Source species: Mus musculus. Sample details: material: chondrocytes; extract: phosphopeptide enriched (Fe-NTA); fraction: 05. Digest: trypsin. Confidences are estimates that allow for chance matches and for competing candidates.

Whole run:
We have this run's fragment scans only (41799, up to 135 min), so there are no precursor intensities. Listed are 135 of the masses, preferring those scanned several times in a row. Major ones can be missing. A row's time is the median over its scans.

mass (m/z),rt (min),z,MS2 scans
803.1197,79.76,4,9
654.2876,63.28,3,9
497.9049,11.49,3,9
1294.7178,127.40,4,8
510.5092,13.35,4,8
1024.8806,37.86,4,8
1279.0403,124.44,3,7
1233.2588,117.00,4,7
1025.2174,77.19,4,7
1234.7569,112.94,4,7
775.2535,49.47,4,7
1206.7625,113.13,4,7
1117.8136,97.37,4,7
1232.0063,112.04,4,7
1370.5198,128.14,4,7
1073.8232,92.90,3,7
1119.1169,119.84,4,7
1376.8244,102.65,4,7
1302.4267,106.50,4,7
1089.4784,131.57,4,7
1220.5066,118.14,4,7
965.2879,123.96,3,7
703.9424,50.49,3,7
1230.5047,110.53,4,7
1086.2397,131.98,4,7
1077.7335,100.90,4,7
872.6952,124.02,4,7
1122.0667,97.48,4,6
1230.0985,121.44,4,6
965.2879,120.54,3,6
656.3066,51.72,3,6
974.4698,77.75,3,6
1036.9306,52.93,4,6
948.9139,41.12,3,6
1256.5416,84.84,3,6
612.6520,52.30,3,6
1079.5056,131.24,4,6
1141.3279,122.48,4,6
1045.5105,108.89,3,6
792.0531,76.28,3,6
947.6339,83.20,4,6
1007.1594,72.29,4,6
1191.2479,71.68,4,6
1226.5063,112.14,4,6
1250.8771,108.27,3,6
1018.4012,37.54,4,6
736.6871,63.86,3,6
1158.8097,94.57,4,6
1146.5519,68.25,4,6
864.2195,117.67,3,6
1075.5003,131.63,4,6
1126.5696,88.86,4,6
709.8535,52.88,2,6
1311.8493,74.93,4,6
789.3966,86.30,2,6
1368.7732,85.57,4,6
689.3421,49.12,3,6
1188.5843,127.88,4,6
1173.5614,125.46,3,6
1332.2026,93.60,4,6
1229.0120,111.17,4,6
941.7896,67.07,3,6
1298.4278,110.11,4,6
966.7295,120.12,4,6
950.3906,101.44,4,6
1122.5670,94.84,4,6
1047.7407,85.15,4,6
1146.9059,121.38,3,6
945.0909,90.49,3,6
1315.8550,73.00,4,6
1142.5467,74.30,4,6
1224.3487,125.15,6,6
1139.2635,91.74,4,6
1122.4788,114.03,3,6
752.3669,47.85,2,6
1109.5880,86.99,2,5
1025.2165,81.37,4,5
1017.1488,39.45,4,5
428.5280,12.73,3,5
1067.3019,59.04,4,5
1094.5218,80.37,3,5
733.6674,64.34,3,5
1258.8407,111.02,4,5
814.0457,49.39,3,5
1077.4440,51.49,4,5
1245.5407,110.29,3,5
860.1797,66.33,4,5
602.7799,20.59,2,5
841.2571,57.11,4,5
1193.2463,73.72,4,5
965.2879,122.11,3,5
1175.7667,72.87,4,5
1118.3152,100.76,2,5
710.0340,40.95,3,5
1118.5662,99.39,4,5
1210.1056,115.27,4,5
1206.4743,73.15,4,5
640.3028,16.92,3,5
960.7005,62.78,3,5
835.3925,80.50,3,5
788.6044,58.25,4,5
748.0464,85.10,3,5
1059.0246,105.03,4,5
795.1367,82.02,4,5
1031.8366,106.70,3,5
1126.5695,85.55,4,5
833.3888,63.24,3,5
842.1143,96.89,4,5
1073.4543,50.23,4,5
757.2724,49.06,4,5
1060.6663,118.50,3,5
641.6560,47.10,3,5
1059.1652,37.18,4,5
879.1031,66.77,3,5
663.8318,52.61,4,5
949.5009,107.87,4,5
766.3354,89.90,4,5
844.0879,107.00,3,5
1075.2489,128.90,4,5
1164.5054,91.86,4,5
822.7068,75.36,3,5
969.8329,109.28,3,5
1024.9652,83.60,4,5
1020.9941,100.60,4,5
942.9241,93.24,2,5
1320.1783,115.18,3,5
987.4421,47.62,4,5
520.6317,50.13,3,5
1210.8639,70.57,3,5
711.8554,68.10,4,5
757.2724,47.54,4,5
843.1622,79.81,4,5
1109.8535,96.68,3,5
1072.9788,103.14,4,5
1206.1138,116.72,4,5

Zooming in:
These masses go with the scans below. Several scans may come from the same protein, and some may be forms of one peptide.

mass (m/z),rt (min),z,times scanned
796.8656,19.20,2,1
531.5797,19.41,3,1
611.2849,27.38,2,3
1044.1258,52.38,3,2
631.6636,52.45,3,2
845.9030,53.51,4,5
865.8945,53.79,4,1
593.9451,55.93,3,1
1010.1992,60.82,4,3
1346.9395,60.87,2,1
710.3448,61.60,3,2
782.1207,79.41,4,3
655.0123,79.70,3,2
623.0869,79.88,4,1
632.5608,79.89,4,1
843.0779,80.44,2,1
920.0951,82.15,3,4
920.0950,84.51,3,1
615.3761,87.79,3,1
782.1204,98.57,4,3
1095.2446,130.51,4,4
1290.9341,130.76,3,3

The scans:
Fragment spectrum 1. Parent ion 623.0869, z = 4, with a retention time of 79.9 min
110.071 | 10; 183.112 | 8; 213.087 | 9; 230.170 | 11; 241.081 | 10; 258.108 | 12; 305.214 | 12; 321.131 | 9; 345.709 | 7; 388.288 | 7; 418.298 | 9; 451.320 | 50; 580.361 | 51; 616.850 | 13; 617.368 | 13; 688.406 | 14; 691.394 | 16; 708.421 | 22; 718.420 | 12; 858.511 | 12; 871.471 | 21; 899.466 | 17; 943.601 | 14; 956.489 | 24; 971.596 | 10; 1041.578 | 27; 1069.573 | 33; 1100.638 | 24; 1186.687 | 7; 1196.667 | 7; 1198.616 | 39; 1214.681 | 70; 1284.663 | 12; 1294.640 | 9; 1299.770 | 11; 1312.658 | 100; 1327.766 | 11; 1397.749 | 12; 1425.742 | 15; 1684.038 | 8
Best candidate: (+304.21)-RSS(+79.97)AIGIENIQEVQEK(+304.21)
Certainty: 0.60
Runners-up: (+304.21)-RS(+79.97)SAIGIENIQEVQEK(+304.21) (prob. 0.40)
Source protein: Rap1 GTPase-activating protein 1 (Rap1gap, A2ALS5)
Labelled peaks (best match):
258.11 int QE
305.21 whole tag
345.71 y3-H2O²⁺
451.32 y1
580.36 y2
617.37 b3-H3PO4
688.41 b4-H3PO4
691.39 y3-NH3
708.42 y3
858.51 b6-H3PO4
871.47 a5
899.47 b5
956.49 b6
971.60 b7-H3PO4
1041.58 a7
1069.57 b7
1100.64 b8-H3PO4
1198.62 b8
1214.68 b9-H3PO4
1284.66 a9
1294.64 b9-H2O
1312.66 b9
1327.77 b10-H3PO4
1397.75 a10
1425.74 b10

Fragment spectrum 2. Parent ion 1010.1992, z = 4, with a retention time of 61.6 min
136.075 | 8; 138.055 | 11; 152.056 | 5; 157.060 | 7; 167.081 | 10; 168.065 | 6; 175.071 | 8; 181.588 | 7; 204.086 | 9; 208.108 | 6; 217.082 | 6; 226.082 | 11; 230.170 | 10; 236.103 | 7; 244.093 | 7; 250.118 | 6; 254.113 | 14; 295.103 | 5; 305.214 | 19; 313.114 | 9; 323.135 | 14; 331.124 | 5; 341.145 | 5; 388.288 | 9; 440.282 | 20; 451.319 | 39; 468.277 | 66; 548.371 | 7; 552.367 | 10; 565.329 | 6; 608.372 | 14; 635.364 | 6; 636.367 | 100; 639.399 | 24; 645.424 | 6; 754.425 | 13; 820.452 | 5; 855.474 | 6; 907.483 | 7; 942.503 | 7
Best candidate: (+304.21)-YPAPSSSSSSSSSSSSSS(+79.97)PSSVNYSESNSTDSTK(+304.21)
Certainty: 0.15
Runners-up: (+304.21)-YPAPSSS(+79.97)SSSSSSSSSSSPSSVNYSESNSTDSTK(+304.21) (prob. 0.10); (+304.21)-YPAPSSSS(+79.97)SSSSSSSSSSPSSVNYSESNSTDSTK(+304.21) (prob. 0.05); (+304.21)-YPAPSSSSSSSSSSSSSSPSSVNYSES(+79.97)NSTDSTK(+304.21) (prob. 0.05)
Source protein: Ran-binding protein 10 (Ranbp10, Q6VN19), if the peptide is right
Labelled peaks (best match):
136.08 imm. Y
157.06 int SS-H2O
175.07 int SS
217.08 int SE
305.21 whole tag
313.11 int ESN-H2O
331.12 int ESN
440.28 a1
451.32 y1
468.28 b1
552.37 y2
565.33 b2
608.37 a3
636.37 b3
639.40 y3
754.43 y4
820.45 b5
855.47 y5
907.48 b6
942.50 y6

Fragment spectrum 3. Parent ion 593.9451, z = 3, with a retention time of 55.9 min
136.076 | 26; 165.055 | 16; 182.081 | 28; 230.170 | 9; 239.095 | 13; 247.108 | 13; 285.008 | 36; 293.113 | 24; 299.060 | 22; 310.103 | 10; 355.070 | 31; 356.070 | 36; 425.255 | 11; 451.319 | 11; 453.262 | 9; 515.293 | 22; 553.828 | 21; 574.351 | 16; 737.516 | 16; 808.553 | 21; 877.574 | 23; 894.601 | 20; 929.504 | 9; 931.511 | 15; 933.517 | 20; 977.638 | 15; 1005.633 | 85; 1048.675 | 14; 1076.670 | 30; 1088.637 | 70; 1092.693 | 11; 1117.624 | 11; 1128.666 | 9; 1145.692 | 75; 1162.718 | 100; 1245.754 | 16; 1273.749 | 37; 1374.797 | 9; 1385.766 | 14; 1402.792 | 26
Best candidate: (+304.21)-K(+304.21)AS(+79.97)QAS(+79.97)QEY
Certainty: 0.99
Runners-up: none
Source protein: Histone H2AX (H2ax, P27661)
Labelled peaks:
136.08 imm. Y
182.08 y1
293.11 y2-H2O
737.52 b1
808.55 b2
877.57 b3-H3PO4
1005.63 b4-H3PO4
1076.67 b5-H3PO4

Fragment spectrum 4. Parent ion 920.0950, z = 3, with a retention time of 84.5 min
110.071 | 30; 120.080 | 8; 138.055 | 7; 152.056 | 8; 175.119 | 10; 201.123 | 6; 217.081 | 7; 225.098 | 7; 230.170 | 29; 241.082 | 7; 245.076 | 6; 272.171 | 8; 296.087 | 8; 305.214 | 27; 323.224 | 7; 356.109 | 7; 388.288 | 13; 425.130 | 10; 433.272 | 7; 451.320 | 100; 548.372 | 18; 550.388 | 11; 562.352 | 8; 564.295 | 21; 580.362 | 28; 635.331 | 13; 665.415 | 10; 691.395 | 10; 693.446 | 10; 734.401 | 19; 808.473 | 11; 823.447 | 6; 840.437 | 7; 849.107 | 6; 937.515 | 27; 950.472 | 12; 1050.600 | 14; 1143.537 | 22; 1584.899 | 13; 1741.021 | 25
Best candidate: (+304.21)-GSDAVSETS(+79.97)SVS(+79.97)HIEDLEK(+304.21)
Certainty: 0.25
Runners-up: (+304.21)-GSDAVSETSS(+79.97)VS(+79.97)HIEDLEK(+304.21) (prob. 0.20); (+304.21)-GSDAVSETS(+79.97)S(+79.97)VSHIEDLEK(+304.21) (prob. 0.20); (+304.21)-GSDAVSET(+79.97)SSVS(+79.97)HIEDLEK(+304.21) (prob. 0.10)
Source protein: Pyridoxal-dependent decarboxylase domain-containing protein 1 (Pdxdc1, Q99K01), if the peptide is right
Labelled peaks (best match):
110.07 imm. H
217.08 int SE
245.08 int ED
305.21 whole tag
451.32 y1
562.35 y2-H2O
564.30 b3
580.36 y2
635.33 b4
693.45 y3
734.40 b5
808.47 y4
937.52 y5
950.47 b7
1050.60 y6

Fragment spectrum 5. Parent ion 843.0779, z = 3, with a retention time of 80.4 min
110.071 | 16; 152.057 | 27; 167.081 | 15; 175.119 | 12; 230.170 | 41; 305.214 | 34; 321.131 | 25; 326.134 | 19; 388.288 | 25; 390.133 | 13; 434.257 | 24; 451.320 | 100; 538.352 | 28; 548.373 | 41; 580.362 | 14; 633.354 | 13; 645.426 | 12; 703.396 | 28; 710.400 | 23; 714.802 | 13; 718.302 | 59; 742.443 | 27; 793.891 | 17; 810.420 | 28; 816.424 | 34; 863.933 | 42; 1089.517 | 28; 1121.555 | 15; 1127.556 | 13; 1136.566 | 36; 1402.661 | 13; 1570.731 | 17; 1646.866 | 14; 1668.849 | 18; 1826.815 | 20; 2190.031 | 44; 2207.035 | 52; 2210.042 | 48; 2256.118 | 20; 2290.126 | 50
Best candidate: (+304.21)-EISS(+79.97)PARPC(+57.02)SFEEAMK(+304.21)
Certainty: 0.70
Runners-up: (+304.21)-EIS(+79.97)SPARPC(+57.02)SFEEAMK(+304.21) (prob. 0.20)
Source protein: Nuclear factor of activated T-cells 5 (Nfat5, Q9WV30)
Labelled peaks (best match):
305.21 whole tag
434.26 b1
451.32 y1
703.40 b4-H3PO4
810.42 precursor-H3PO4³⁺
863.93 y12²⁺
1127.56 y7-H2O
1402.66 y9

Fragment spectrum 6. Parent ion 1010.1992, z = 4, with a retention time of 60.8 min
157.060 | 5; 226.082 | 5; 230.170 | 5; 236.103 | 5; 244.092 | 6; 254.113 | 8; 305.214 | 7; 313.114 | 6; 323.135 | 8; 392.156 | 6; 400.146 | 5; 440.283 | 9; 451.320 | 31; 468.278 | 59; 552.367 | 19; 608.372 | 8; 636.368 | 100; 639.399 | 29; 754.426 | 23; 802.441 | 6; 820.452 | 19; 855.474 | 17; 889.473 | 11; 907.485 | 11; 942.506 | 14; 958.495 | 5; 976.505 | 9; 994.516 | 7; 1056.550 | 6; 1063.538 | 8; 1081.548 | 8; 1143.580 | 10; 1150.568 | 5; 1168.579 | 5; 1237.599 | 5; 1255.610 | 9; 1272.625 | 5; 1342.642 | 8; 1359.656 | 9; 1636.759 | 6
Best candidate: (+304.21)-YPAPSSSSSSSSSSSSSS(+79.97)PSSVNYSESNSTDSTK(+304.21)
Certainty: 0.30
Runners-up: (+304.21)-YPAPSSSSSSSS(+79.97)SSSSSSPSSVNYSESNSTDSTK(+304.21) (prob. 0.10); (+304.21)-YPAPSSSSSSSSS(+79.97)SSSSSPSSVNYSESNSTDSTK(+304.21) (prob. 0.10); (+304.21)-YPAPSSSSSSSSSSS(+79.97)SSSPSSVNYSESNSTDSTK(+304.21) (prob. 0.05)
Source protein: Ran-binding protein 10 (Ranbp10, Q6VN19), if the peptide is right
Labelled peaks (best match):
305.21 whole tag
440.28 a1
451.32 y1
468.28 b1
552.37 y2
608.37 a3
636.37 b3
639.40 y3
754.43 y4
802.44 b5-H2O
820.45 b5
855.47 y5
889.47 b6-H2O
907.49 b6
942.51 y6
976.51 b7-H2O
994.52 b7
1056.55 y7
1063.54 b8-H2O
1081.55 b8
1143.58 y8
1150.57 b9-H2O
1168.58 b9
1237.60 b10-H2O
1255.61 b10
1272.63 y9
1342.64 b11
1359.66 y10
1636.76 y12

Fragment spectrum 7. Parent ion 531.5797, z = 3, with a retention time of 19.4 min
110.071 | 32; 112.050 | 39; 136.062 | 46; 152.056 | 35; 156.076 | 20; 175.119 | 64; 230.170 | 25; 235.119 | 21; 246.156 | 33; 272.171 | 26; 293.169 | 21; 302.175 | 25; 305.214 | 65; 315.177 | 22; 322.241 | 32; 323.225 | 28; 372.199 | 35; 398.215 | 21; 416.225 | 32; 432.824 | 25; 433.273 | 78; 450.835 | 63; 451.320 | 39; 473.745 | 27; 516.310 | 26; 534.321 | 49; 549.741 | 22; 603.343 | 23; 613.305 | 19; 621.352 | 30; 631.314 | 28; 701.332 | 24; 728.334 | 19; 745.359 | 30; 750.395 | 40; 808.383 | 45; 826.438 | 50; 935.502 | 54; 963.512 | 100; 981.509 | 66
Best candidate: (+304.21)-QTSENSQTS(+79.97)AR
Certainty: 0.90
Runners-up: (+304.21)-QTSENSQT(+79.97)SAR (prob. 0.05)
Source protein: Nuclear receptor coactivator 4 (Ncoa4, Q5U4H9)
Labelled peaks (best match):
175.12 y1
246.16 y2
305.21 whole tag
315.18 y3-H3PO4
416.23 y4-H3PO4
433.27 b1
516.31 b2-H2O
534.32 b2
603.34 b3-H2O
621.35 b3
631.31 y6-H3PO4
745.36 y7-H3PO4
750.40 b4

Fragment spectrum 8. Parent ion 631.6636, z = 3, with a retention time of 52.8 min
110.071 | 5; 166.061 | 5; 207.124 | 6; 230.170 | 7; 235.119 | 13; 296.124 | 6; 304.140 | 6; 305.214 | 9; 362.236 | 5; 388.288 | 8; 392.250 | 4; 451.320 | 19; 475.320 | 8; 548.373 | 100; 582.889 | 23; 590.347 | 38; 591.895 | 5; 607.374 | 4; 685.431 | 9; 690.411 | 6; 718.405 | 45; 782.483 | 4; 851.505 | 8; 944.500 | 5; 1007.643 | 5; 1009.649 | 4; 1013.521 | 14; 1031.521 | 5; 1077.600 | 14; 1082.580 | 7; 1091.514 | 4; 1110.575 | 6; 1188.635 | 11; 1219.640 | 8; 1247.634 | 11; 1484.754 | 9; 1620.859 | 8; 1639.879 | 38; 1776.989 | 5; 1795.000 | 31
Best candidate: (+304.21)-GLDQPES(+79.97)PHPK(+304.21)
Certainty: 0.99
Runners-up: none
Source protein: General transcription factor 3C polypeptide 2 (Gtf3c2, Q8BL74)
Labelled peaks:
110.07 imm. H
207.12 int PH-CO
235.12 int PH
305.21 whole tag
362.24 b1
451.32 y1
475.32 b2
548.37 y2
590.35 b3
685.43 y3
690.41 a4
718.41 b4
782.48 y4
851.51 y5-H3PO4
944.50 b6
1013.52 b7-H3PO4
1077.60 y7-H3PO4
1110.58 b8-H3PO4
1247.63 b9-H3PO4

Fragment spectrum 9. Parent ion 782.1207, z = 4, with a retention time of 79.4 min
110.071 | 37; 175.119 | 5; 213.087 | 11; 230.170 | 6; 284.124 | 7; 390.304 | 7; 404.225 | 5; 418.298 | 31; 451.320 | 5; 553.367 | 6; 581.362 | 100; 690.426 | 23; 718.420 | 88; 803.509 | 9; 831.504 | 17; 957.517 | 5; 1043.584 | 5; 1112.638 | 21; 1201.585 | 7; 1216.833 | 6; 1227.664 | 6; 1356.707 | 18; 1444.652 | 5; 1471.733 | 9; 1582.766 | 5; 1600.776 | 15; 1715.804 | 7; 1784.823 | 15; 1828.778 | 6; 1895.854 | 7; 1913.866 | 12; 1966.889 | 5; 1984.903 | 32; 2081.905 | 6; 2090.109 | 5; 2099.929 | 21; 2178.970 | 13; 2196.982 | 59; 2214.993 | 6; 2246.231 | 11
Best candidate: (+304.21)-IYHLPDAES(+79.97)DEDEDFK(+304.21)EQTR
Certainty: 0.99
Runners-up: none
Source protein: Septin-2 (Septin2, P42208)
Labelled peaks:
110.07 imm. H
175.12 y1
213.09 int PD
284.12 int PDA
390.30 a1
404.23 y3
418.30 b1
553.37 a2
581.36 b2
690.43 a3
718.42 b3
803.51 a4
831.50 b4
1043.58 b6
1112.64 y6
1227.66 y7
1356.71 y8
1471.73 y9
1582.77 y10-H2O
1600.78 y10
1715.80 y11
1784.82 y12-H3PO4
1913.87 y13-H3PO4
1984.90 y14-H3PO4
2099.93 y15-H3PO4
2196.98 y16-H3PO4

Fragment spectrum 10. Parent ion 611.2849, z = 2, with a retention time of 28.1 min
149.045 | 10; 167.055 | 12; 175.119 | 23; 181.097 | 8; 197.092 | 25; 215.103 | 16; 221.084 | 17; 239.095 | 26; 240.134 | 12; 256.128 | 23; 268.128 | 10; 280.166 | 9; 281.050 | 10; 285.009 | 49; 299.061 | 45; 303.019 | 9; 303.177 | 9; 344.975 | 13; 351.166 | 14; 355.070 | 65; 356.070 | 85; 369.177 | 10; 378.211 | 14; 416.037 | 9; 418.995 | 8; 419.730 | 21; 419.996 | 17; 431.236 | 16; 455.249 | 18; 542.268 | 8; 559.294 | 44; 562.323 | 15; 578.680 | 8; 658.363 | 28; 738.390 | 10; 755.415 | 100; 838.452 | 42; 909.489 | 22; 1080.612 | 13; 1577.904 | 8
Best candidate: (+42.01)-ATAT(+79.97)PVQQQR
Certainty: 0.99
Runners-up: none
Source protein: Lamin-B1 (Lmnb1, P14733)
Labelled peaks:
175.12 y1
197.09 b2-H2O
215.10 b2
268.13 b3-H2O
303.18 y2
369.18 b4-H3PO4
378.21 y6²⁺
419.73 y7-H3PO4²⁺
431.24 y3
455.25 y8-H3PO4²⁺
542.27 y4-NH3
559.29 y4
658.36 y5
738.39 y6-NH3
755.42 y6
838.45 y7-H3PO4
909.49 y8-H3PO4

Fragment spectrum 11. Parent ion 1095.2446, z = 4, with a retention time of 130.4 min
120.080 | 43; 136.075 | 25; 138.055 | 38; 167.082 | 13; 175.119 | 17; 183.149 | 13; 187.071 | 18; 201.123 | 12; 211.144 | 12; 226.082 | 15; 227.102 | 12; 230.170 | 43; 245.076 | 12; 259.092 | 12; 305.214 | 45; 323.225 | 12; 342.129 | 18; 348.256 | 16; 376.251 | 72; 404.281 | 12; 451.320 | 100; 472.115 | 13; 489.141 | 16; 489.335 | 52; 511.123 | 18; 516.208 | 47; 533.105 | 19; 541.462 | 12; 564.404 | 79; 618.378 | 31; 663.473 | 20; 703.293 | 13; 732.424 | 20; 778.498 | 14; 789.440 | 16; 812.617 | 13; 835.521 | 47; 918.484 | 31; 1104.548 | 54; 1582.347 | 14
Best candidate: (+304.21)-ALENGEADEPS(+79.97)FS(+79.97)DPEDFVDDVSEEELLGDVLK(+304.21)
Certainty: 0.35
Runners-up: (+304.21)-ALENGEADEPS(+79.97)FSDPEDFVDDVS(+79.97)EEELLGDVLK(+304.21) (prob. 0.30); (+304.21)-ALENGEADEPSFS(+79.97)DPEDFVDDVS(+79.97)EEELLGDVLK(+304.21) (prob. 0.25)
Source protein: Eukaryotic translation initiation factor 3 subunit B (Eif3b, Q8JZQ9)
Labelled peaks (best match):
120.08 imm. F
187.07 int GE
227.10 int EP
245.08 int DE
259.09 int EE
305.21 whole tag
342.13 int DEP
348.26 a1
376.25 b1
451.32 y1
489.34 b2
564.40 y2
618.38 b3
663.47 y3
703.29 int PEDFVD
732.42 b4
778.50 y4
789.44 b5
835.52 y5
918.48 b6
1104.55 b8

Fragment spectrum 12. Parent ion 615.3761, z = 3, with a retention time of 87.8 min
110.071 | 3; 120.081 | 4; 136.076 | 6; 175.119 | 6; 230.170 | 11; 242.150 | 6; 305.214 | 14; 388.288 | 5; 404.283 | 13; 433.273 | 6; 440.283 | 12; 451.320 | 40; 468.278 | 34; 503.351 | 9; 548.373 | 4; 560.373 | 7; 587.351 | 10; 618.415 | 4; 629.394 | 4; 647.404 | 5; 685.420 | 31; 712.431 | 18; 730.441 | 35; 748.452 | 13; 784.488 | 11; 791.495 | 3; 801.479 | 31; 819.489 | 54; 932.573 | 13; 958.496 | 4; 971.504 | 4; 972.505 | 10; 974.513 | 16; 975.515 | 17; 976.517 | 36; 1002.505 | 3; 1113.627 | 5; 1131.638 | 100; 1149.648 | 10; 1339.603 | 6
Best candidate: (+304.21)-VVGSTALQVAYK(+304.21)
Certainty: 0.99
Runners-up: none
Source protein: Collagen alpha-1(IX) chain (Col9a1, Q05722)
Labelled peaks:
136.08 imm. Y
242.15 int LQ
305.21 whole tag
404.28 b1
451.32 y1
503.35 b2
560.37 b3
629.39 b4-H2O
647.40 b4
685.42 y3
730.44 b5-H2O
748.45 b5
784.49 y4
791.50 a6
801.48 b6-H2O
819.49 b6
932.57 b7

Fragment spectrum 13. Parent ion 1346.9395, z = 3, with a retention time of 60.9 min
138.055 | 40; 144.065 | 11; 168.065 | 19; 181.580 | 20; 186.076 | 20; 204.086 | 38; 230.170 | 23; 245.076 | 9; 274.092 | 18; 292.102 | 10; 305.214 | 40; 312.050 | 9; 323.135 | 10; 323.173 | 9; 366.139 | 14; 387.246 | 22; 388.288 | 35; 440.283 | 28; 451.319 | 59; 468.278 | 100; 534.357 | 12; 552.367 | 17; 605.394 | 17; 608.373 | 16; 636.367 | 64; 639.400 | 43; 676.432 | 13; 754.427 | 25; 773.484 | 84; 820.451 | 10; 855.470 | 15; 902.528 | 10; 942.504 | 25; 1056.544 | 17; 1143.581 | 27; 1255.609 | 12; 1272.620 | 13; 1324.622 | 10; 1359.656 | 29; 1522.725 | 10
Best candidate: (+304.21)-YPAPSSSSSSSSSSSSSS(+79.97)PSSVNYSESNSTDSTK(+304.21) at M+1
Certainty: 0.25
Runners-up: (+304.21)-YPAPSSSSSSSSS(+79.97)SSSSSPSSVNYSESNSTDSTK(+304.21) at M+1 (prob. 0.05); (+304.21)-YPAPSSSSSSS(+79.97)SSSSSSSPSSVNYSESNSTDSTK(+304.21) at M+1 (prob. 0.05); (+304.21)-YPAPSSSSSSSS(+79.97)SSSSSSPSSVNYSESNSTDSTK(+304.21) at M+1 (prob. 0.05)
Source protein: Ran-binding protein 10 (Ranbp10, Q6VN19), if the peptide is right
Labelled peaks (best match):
305.21 whole tag
440.28 a1
451.32 y1
468.28 b1
534.36 y2-H2O
552.37 y2
608.37 a3
636.37 b3
639.40 y3
754.43 y4
820.45 b5
855.47 y5
942.50 y6
1056.54 y7
1143.58 y8
1255.61 b10
1272.62 y9
1324.62 b11-H2O
1359.66 y10
1522.73 y11

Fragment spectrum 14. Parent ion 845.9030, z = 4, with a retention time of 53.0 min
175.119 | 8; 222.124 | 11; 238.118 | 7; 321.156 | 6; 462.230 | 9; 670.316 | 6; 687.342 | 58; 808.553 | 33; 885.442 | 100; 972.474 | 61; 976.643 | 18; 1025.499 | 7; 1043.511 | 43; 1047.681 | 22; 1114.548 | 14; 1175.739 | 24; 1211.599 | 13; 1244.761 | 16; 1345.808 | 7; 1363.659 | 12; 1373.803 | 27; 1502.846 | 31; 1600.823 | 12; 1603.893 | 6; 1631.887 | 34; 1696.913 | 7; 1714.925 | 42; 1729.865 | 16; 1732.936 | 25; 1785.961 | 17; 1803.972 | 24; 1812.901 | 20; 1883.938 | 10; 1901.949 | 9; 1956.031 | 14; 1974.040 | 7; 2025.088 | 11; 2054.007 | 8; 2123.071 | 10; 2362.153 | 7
Best candidate: (+304.21)-AK(+304.21)PAAQS(+79.97)EEETATS(+79.97)PAASPTPQSAER
Certainty: 0.90
Runners-up: (+304.21)-AK(+304.21)PAAQS(+79.97)EEETAT(+79.97)SPAASPTPQSAER (prob. 0.05)
Source protein: Eukaryotic translation initiation factor 3 subunit B (Eif3b, Q8JZQ9)
Labelled peaks (best match):
175.12 y1
462.23 y4
670.32 y6-NH3
687.34 y6
808.55 b2
885.44 y8
972.47 y9
976.64 b4
1025.50 y10-H2O
1043.51 y10
1047.68 b5
1114.55 y11
1175.74 b6
1211.60 y12
1244.76 b7-H3PO4
1373.80 b8-H3PO4
1502.85 b9-H3PO4
1600.82 b9
1631.89 b10-H3PO4
1729.87 b10
1732.94 b11-H3PO4
1803.97 b12-H3PO4
1812.90 b11-H2O
1883.94 b12-H2O
1901.95 b12

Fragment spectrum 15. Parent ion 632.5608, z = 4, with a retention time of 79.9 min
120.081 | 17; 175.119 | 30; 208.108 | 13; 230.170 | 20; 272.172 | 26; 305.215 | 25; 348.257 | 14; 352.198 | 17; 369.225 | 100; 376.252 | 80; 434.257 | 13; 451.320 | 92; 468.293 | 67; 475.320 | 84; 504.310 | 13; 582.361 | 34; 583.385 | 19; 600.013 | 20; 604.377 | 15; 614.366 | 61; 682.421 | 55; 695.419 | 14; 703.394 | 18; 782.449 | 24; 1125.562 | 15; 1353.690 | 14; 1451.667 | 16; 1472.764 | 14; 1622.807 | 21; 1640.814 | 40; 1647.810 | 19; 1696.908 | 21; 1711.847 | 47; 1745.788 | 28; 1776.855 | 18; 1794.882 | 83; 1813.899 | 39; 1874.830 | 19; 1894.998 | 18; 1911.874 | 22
Best candidate: (+304.21)-EISS(+79.97)PARPC(+57.02)SFEEAMK(+304.21)
Certainty: 0.55
Runners-up: (+304.21)-EIS(+79.97)SPARPC(+57.02)SFEEAMK(+304.21) (prob. 0.35)
Source protein: Nuclear factor of activated T-cells 5 (Nfat5, Q9WV30)
Labelled peaks (best match):
120.08 imm. F
305.22 whole tag
434.26 b1
451.32 y1
582.36 y2
703.39 b4-H3PO4
1125.56 b7
1451.67 b10-H2O
1647.81 b12-H3PO4
1745.79 b12
1776.86 b13-H3PO4
1874.83 b13

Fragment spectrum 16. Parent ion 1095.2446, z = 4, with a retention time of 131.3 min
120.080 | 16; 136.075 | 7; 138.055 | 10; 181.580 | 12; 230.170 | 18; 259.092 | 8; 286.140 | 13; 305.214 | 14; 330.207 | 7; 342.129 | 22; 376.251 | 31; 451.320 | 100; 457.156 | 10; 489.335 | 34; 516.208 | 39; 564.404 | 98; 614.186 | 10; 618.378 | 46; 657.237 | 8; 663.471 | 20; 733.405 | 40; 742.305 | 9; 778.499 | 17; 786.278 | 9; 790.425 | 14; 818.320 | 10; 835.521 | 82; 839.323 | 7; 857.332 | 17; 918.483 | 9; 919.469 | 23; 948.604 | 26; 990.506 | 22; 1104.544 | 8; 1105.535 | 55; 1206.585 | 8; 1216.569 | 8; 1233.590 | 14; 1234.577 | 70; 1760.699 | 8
Best candidate: (+304.21)-ALENGEADEPS(+79.97)FS(+79.97)DPEDFVDDVSEEELLGDVLK(+304.21)
Certainty: 0.35
Runners-up: (+304.21)-ALENGEADEPS(+79.97)FSDPEDFVDDVS(+79.97)EEELLGDVLK(+304.21) (prob. 0.30); (+304.21)-ALENGEADEPSFS(+79.97)DPEDFVDDVS(+79.97)EEELLGDVLK(+304.21) (prob. 0.20)
Source protein: Eukaryotic translation initiation factor 3 subunit B (Eif3b, Q8JZQ9)
Labelled peaks (best match):
120.08 imm. F
259.09 int EE
286.14 int LGD
305.21 whole tag
342.13 int DEP
376.25 b1
451.32 y1
457.16 int DPED
489.34 b2
564.40 y2
618.38 b3
663.47 y3
778.50 y4
835.52 y5
918.48 b6
948.60 y6
1104.54 b8
1216.57 b9-NH3
1233.59 b9

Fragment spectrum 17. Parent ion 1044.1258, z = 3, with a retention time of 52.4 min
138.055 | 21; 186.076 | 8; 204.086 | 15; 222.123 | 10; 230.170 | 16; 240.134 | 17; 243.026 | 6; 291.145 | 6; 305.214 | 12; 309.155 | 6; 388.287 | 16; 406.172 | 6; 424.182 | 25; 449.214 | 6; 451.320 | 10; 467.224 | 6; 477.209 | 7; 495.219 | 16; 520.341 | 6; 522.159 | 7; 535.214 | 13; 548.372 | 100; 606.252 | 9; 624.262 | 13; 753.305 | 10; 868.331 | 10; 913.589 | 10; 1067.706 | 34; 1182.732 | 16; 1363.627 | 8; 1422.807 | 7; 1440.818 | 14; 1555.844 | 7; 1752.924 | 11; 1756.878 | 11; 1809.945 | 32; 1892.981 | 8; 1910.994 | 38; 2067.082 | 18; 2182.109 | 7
Best candidate: unassigned

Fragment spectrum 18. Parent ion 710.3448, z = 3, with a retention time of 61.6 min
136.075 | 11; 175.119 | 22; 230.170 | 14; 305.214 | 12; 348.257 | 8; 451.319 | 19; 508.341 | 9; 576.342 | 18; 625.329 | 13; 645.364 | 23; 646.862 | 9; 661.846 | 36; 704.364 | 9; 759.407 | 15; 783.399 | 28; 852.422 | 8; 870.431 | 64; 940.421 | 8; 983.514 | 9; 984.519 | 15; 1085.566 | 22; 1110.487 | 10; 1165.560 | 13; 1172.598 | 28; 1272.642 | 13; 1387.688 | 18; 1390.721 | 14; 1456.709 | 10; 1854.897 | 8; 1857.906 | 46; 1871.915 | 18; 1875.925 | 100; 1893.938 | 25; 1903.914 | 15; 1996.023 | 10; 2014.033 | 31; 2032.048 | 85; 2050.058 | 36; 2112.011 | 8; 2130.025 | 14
Best candidate: (+304.21)-RDS(+79.97)NTSTISSAYLSSR
Certainty: 0.98
Runners-up: none
Source protein: Transcriptional activator GLI3 (Gli3, Q61602)
Labelled peaks:
136.08 imm. Y
175.12 y1
305.21 whole tag
576.34 b2
625.33 y5
645.36 b3-H3PO4
759.41 b4-H3PO4
783.40 y7
852.42 y8-H2O
870.43 y8
940.42 b5-H2O
983.51 y9
1272.64 y12

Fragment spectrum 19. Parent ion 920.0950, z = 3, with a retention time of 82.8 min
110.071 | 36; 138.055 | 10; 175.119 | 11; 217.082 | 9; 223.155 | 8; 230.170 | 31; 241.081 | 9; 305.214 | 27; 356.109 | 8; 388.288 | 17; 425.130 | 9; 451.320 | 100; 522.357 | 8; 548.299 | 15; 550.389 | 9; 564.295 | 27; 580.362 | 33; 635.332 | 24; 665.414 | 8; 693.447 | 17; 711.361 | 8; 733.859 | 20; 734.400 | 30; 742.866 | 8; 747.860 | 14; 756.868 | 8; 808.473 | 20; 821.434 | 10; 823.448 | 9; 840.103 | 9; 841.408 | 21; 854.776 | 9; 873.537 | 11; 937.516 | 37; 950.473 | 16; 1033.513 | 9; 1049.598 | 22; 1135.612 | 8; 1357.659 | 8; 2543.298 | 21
Best candidate: (+304.21)-GSDAVSETSS(+79.97)VS(+79.97)HIEDLEK(+304.21)
Certainty: 0.30
Runners-up: (+304.21)-GSDAVSETS(+79.97)SVS(+79.97)HIEDLEK(+304.21) (prob. 0.20); (+304.21)-GSDAVSETS(+79.97)S(+79.97)VSHIEDLEK(+304.21) (prob. 0.15); (+304.21)-GSDAVSET(+79.97)SSVS(+79.97)HIEDLEK(+304.21) (prob. 0.15)
Source protein: Pyridoxal-dependent decarboxylase domain-containing protein 1 (Pdxdc1, Q99K01), if the peptide is right
Labelled peaks (best match):
110.07 imm. H
217.08 int SE
305.21 whole tag
451.32 y1
564.30 b3
580.36 y2
635.33 b4
693.45 y3
734.40 b5
808.47 y4
821.43 b6
937.52 y5
950.47 b7
1033.51 b8-H2O

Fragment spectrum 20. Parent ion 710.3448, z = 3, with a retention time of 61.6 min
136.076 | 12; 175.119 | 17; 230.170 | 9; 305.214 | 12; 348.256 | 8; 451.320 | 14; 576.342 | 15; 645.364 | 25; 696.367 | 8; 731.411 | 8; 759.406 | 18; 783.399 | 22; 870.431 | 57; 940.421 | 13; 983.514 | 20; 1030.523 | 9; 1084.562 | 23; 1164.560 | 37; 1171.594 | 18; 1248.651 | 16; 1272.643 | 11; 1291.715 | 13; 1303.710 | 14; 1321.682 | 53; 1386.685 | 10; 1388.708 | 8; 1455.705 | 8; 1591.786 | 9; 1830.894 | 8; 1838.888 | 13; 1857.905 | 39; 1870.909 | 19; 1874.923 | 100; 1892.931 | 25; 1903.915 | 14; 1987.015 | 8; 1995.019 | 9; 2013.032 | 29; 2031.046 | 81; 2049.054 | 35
Same precursor as scan 18 and at about the same time. The peaks in common include that scan's b2, y1, y7, y8, y9 and y12.
Best candidate: (+304.21)-RDS(+79.97)NTSTISSAYLSSR
Certainty: 0.99
Runners-up: none
Source protein: Transcriptional activator GLI3 (Gli3, Q61602)
Labelled peaks:
136.08 imm. Y
175.12 y1
305.21 whole tag
576.34 b2
645.36 b3-H3PO4
696.37 y6
759.41 b4-H3PO4
783.40 y7
870.43 y8
940.42 b5-H2O
983.51 y9
1084.56 y10
1171.59 y11
1248.65 b9-H3PO4
1272.64 y12
1386.69 y13
1455.71 y14-H3PO4

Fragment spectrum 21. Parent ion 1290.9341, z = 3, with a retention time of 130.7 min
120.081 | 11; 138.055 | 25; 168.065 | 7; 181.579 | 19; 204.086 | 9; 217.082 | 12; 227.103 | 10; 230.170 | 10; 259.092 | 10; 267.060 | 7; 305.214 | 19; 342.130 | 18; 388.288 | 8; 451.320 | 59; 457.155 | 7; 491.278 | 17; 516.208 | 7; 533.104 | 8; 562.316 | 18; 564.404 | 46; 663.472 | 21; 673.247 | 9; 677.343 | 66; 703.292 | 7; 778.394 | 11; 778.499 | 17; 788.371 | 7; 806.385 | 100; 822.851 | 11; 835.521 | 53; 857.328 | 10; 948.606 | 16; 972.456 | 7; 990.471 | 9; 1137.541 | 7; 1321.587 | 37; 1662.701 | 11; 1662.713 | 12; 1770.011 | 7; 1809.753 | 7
Best candidate: (+304.21)-GEADEPSFS(+79.97)DPEDFVDDVSEEELLGDVLK(+304.21)
Certainty: 0.98
Runners-up: none
Source protein: Eukaryotic translation initiation factor 3 subunit B (Eif3b, Q8JZQ9)
Labelled peaks:
120.08 imm. F
217.08 int SE
227.10 int EP
259.09 int EE
305.21 whole tag
342.13 int DEP
451.32 y1
457.16 int DPED
491.28 b2
562.32 b3
564.40 y2
663.47 y3
677.34 b4
703.29 int PEDFVD
778.39 a5
778.50 y4
788.37 b5-H2O
806.39 b5
835.52 y5
948.61 y6
972.46 b7-H2O
990.47 b7
1137.54 b8
1321.59 b10-H3PO4
1662.71 b13-H3PO4

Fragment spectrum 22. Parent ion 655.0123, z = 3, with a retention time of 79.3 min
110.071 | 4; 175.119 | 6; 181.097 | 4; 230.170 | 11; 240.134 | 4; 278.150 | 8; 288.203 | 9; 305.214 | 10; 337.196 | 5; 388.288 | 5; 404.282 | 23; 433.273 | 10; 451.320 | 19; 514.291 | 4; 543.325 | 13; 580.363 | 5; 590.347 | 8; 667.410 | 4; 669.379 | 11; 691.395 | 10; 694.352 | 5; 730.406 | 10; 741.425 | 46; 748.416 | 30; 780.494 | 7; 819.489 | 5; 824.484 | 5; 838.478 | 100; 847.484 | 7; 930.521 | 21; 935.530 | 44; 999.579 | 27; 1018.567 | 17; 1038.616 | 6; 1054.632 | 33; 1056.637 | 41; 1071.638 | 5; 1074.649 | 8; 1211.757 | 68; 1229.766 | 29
Best candidate: (+304.21)-VQ(+0.98)GT(+79.97)GVTPPPTPLGTR
Certainty: 0.70
Runners-up: none
Source protein: Pyridoxal-dependent decarboxylase domain-containing protein 1 (Pdxdc1, Q99K01), if the peptide is right
Labelled peaks:
175.12 y1
305.21 whole tag
404.28 b1
543.33 y5
590.35 b3
730.41 b5-H3PO4
741.43 y7
838.48 y8
930.52 b7-H3PO4
935.53 y9
1018.57 y10-H2O

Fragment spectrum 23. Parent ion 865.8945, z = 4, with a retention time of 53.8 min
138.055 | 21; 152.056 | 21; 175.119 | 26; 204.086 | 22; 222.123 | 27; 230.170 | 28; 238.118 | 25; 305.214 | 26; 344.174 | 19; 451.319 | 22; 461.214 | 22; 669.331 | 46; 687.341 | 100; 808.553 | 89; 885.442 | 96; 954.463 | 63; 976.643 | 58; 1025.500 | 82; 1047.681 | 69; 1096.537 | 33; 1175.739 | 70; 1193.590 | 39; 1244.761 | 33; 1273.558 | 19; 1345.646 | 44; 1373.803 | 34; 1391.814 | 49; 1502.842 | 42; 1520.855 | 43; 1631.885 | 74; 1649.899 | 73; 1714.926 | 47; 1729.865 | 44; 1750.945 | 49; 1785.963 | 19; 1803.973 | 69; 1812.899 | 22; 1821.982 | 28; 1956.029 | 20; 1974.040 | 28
Relative to scan 14, the neutral mass is about 79.97 Da heavier. Recurring here: that scan's b2, b4, b5, b6, y1, y6 and y8.
Best candidate: (+304.21)-AK(+304.21)PAAQSEEETAT(+79.97)S(+79.97)PAAS(+79.97)PTPQSAER
Certainty: 0.70
Runners-up: (+304.21)-AK(+304.21)PAAQSEEET(+79.97)ATS(+79.97)PAAS(+79.97)PTPQSAER (prob. 0.20)
Source protein: Eukaryotic translation initiation factor 3 subunit B (Eif3b, Q8JZQ9)
Labelled peaks (best match):
175.12 y1
305.21 whole tag
344.17 y6²⁺
669.33 y6-H2O
687.34 y6
808.55 b2
885.44 y8
954.46 y9-H3PO4
976.64 b4
1025.50 y10-H3PO4
1047.68 b5
1096.54 y11-H3PO4
1175.74 b6
1193.59 y12-H3PO4
1244.76 b7-H2O
1273.56 y12-H2O
1373.80 b8-H2O
1391.81 b8
1502.84 b9-H2O
1520.86 b9
1631.89 b10-H2O
1649.90 b10
1750.95 b11
1803.97 b12-H2O
1821.98 b12

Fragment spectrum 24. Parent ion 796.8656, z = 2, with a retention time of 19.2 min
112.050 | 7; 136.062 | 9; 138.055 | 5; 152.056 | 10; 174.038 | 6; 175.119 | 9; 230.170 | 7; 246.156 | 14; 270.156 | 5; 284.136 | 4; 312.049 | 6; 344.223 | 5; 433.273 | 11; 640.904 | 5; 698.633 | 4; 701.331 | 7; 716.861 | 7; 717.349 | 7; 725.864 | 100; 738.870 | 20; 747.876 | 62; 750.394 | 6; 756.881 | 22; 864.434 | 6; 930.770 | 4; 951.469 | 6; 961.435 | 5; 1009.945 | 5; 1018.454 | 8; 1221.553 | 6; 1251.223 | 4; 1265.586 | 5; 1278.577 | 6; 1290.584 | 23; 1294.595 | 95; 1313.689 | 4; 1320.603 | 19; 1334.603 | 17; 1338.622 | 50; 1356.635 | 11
The same neutral mass as scan 7, at another charge and at about the same time. Recurring here: scan 7's b1, b4, y1 and y2.
Best candidate: (+304.21)-QTSENSQTS(+79.97)AR
Certainty: 0.80
Runners-up: (+304.21)-QTSENSQT(+79.97)SAR (prob. 0.15)
Source protein: Nuclear receptor coactivator 4 (Ncoa4, Q5U4H9)
Labelled peaks (best match):
175.12 y1
246.16 y2
433.27 b1
747.88 precursor-H3PO4²⁺
750.39 b4
864.43 b5
951.47 b6
961.44 y9-H3PO4

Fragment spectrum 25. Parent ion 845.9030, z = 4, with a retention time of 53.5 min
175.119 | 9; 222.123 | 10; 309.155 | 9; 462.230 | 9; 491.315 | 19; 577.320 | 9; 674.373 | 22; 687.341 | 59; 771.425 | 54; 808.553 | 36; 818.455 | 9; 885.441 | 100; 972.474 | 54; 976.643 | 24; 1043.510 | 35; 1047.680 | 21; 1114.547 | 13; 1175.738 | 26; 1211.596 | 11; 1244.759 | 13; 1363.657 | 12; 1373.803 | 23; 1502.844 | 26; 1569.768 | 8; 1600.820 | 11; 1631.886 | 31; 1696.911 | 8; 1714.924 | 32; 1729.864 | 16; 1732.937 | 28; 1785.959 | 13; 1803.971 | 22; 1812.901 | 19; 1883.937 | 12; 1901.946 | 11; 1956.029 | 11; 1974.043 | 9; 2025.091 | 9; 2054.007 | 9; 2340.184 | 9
The same precursor as scan 14. The peaks in common include scan 14's y1, y4, y6, y8, y9, y10, y11 and y12.
Best candidate: (+304.21)-AK(+304.21)PAAQS(+79.97)EEETATS(+79.97)PAASPTPQSAER
Certainty: 0.90
Runners-up: (+304.21)-AK(+304.21)PAAQS(+79.97)EEETAT(+79.97)SPAASPTPQSAER (prob. 0.05)
Source protein: Eukaryotic translation initiation factor 3 subunit B (Eif3b, Q8JZQ9)
Labelled peaks (best match):
175.12 y1
462.23 y4
687.34 y6
808.55 b2
885.44 y8
972.47 y9
976.64 b4
1043.51 y10
1047.68 b5
1114.55 y11
1175.74 b6
1211.60 y12
1244.76 b7-H3PO4
1373.80 b8-H3PO4
1502.84 b9-H3PO4
1600.82 b9
1631.89 b10-H3PO4
1729.86 b10
1732.94 b11-H3PO4
1803.97 b12-H3PO4
1812.90 b11-H2O
1883.94 b12-H2O
1901.95 b12

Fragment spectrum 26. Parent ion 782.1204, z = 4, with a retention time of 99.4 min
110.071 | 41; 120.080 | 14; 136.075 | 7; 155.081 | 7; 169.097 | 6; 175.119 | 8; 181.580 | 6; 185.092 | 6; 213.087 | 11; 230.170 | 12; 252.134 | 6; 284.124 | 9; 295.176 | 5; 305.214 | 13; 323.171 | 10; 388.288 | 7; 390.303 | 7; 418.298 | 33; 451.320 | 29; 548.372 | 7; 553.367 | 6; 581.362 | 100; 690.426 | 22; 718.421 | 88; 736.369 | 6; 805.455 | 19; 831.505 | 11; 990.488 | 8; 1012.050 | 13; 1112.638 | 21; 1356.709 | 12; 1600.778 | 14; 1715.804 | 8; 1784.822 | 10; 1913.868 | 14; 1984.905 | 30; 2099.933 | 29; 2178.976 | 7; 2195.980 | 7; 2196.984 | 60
Same precursor as scan 9, but 20 min later. Recurring here: that scan's b2, b3, b4, y1, y6, y8, y10 and y11.
Best candidate: (+304.21)-IYHLPDAES(+79.97)DEDEDFK(+304.21)EQTR
Certainty: 0.99
Runners-up: none
Source protein: Septin-2 (Septin2, P42208)
Labelled peaks:
110.07 imm. H
120.08 imm. F
136.08 imm. Y
175.12 y1
185.09 int PD-CO
213.09 int PD
284.12 int PDA
305.21 whole tag
390.30 a1
418.30 b1
553.37 a2
581.36 b2
690.43 a3
718.42 b3
736.37 y9²⁺
831.51 b4
1112.64 y6
1356.71 y8
1600.78 y10
1715.80 y11
1784.82 y12-H3PO4
1913.87 y13-H3PO4
1984.91 y14-H3PO4
2099.93 y15-H3PO4
2196.98 y16-H3PO4

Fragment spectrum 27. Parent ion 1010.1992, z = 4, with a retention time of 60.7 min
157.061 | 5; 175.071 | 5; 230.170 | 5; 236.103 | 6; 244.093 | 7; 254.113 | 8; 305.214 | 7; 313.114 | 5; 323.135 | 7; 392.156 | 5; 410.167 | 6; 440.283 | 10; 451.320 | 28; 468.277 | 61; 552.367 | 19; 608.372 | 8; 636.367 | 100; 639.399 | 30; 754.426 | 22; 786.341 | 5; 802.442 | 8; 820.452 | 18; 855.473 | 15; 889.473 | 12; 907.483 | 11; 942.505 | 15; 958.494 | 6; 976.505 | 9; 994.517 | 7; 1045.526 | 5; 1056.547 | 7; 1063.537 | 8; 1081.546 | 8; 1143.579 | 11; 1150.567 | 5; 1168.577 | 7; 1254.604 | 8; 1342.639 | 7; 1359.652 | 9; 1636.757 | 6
Best candidate: (+304.21)-YPAPSSSSSSSSSSSSSS(+79.97)PSSVNYSESNSTDSTK(+304.21)
Certainty: 0.30
Runners-up: (+304.21)-YPAPSSSSSSSSS(+79.97)SSSSSPSSVNYSESNSTDSTK(+304.21) (prob. 0.10); (+304.21)-YPAPSSSSSSSSSSS(+79.97)SSSPSSVNYSESNSTDSTK(+304.21) (prob. 0.05); (+304.21)-YPAPSSSSSSSSSS(+79.97)SSSSPSSVNYSESNSTDSTK(+304.21) (prob. 0.05)
Source protein: Ran-binding protein 10 (Ranbp10, Q6VN19), if the peptide is right
Labelled peaks (best match):
157.06 int SS-H2O
175.07 int SS
305.21 whole tag
440.28 a1
451.32 y1
468.28 b1
552.37 y2
608.37 a3
636.37 b3
639.40 y3
754.43 y4
802.44 b5-H2O
820.45 b5
855.47 y5
889.47 b6-H2O
907.48 b6
942.51 y6
976.51 b7-H2O
994.52 b7
1056.55 y7
1063.54 b8-H2O
1081.55 b8
1143.58 y8
1150.57 b9-H2O
1168.58 b9
1254.60 y9-H2O
1342.64 b11
1359.65 y10
1636.76 y12

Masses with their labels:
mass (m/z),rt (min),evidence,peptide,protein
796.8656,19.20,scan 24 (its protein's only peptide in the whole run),(+304.21)-QTSENSQTS(+79.97)AR (site uncertain),Ncoa4 (rests on one peptide)
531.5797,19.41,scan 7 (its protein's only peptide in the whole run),(+304.21)-QTSENSQTS(+79.97)AR (site uncertain),Ncoa4 (rests on one peptide)
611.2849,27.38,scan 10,(+42.01)-ATAT(+79.97)PVQQQR,Lmnb1
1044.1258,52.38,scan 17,unknown,-
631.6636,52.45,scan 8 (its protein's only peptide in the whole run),(+304.21)-GLDQPES(+79.97)PHPK(+304.21),Gtf3c2 (rests on one peptide)
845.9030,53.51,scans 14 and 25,(+304.21)-AK(+304.21)PAAQS(+79.97)EEETATS(+79.97)PAASPTPQSAER (site uncertain),Eif3b
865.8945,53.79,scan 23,(+304.21)-AK(+304.21)PAAQSEEETAT(+79.97)S(+79.97)PAAS(+79.97)PTPQSAER (site uncertain),Eif3b
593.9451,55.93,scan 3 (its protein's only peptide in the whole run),(+304.21)-K(+304.21)AS(+79.97)QAS(+79.97)QEY,H2ax (rests on one peptide)
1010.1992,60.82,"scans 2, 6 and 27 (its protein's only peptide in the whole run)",(+304.21)-YPAPSSSSSSSSSSSSSS(+79.97)PSSVNYSESNSTDSTK(+304.21) (only a guess),"Ranbp10, if the peptide is right (rests on one peptide)"
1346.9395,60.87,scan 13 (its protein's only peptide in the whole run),(+304.21)-YPAPSSSSSSSSSSSSSS(+79.97)PSSVNYSESNSTDSTK(+304.21) at M+1 (only a guess),"Ranbp10, if the peptide is right (rests on one peptide)"
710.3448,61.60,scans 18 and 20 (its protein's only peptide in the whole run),(+304.21)-RDS(+79.97)NTSTISSAYLSSR,Gli3 (rests on one peptide)
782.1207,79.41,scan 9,(+304.21)-IYHLPDAES(+79.97)DEDEDFK(+304.21)EQTR,Septin2
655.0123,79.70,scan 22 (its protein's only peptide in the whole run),(+304.21)-VQ(+0.98)GT(+79.97)GVTPPPTPLGTR (uncertain),"Pdxdc1, if the peptide is right (rests on one peptide)"
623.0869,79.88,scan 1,(+304.21)-RSS(+79.97)AIGIENIQEVQEK(+304.21) (site uncertain),Rap1gap
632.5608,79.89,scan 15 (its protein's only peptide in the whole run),(+304.21)-EISS(+79.97)PARPC(+57.02)SFEEAMK(+304.21) (site uncertain),Nfat5 (rests on one peptide)
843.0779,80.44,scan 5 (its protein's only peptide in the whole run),(+304.21)-EISS(+79.97)PARPC(+57.02)SFEEAMK(+304.21) (site uncertain),Nfat5 (rests on one peptide)
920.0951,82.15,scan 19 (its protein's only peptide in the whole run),(+304.21)-GSDAVSETSS(+79.97)VS(+79.97)HIEDLEK(+304.21) (only a guess),"Pdxdc1, if the peptide is right (rests on one peptide)"
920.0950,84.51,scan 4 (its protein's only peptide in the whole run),(+304.21)-GSDAVSETS(+79.97)SVS(+79.97)HIEDLEK(+304.21) (only a guess),"Pdxdc1, if the peptide is right (rests on one peptide)"
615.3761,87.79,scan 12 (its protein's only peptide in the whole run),(+304.21)-VVGSTALQVAYK(+304.21),Col9a1 (rests on one peptide)
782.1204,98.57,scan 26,(+304.21)-IYHLPDAES(+79.97)DEDEDFK(+304.21)EQTR,Septin2
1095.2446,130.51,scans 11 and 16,(+304.21)-ALENGEADEPS(+79.97)FS(+79.97)DPEDFVDDVSEEELLGDVLK(+304.21) (site uncertain),Eif3b
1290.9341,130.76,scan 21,(+304.21)-GEADEPSFS(+79.97)DPEDFVDDVSEEELLGDVLK(+304.21),Eif3b

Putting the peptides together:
- Scans 11, 14, 16, 21, 23 and 25: 3 peptides of Eukaryotic translation initiation factor 3 subunit B (Eif3b, Q8JZQ9). These scans cover residues 62-87 and 131-163 of its 803 residues.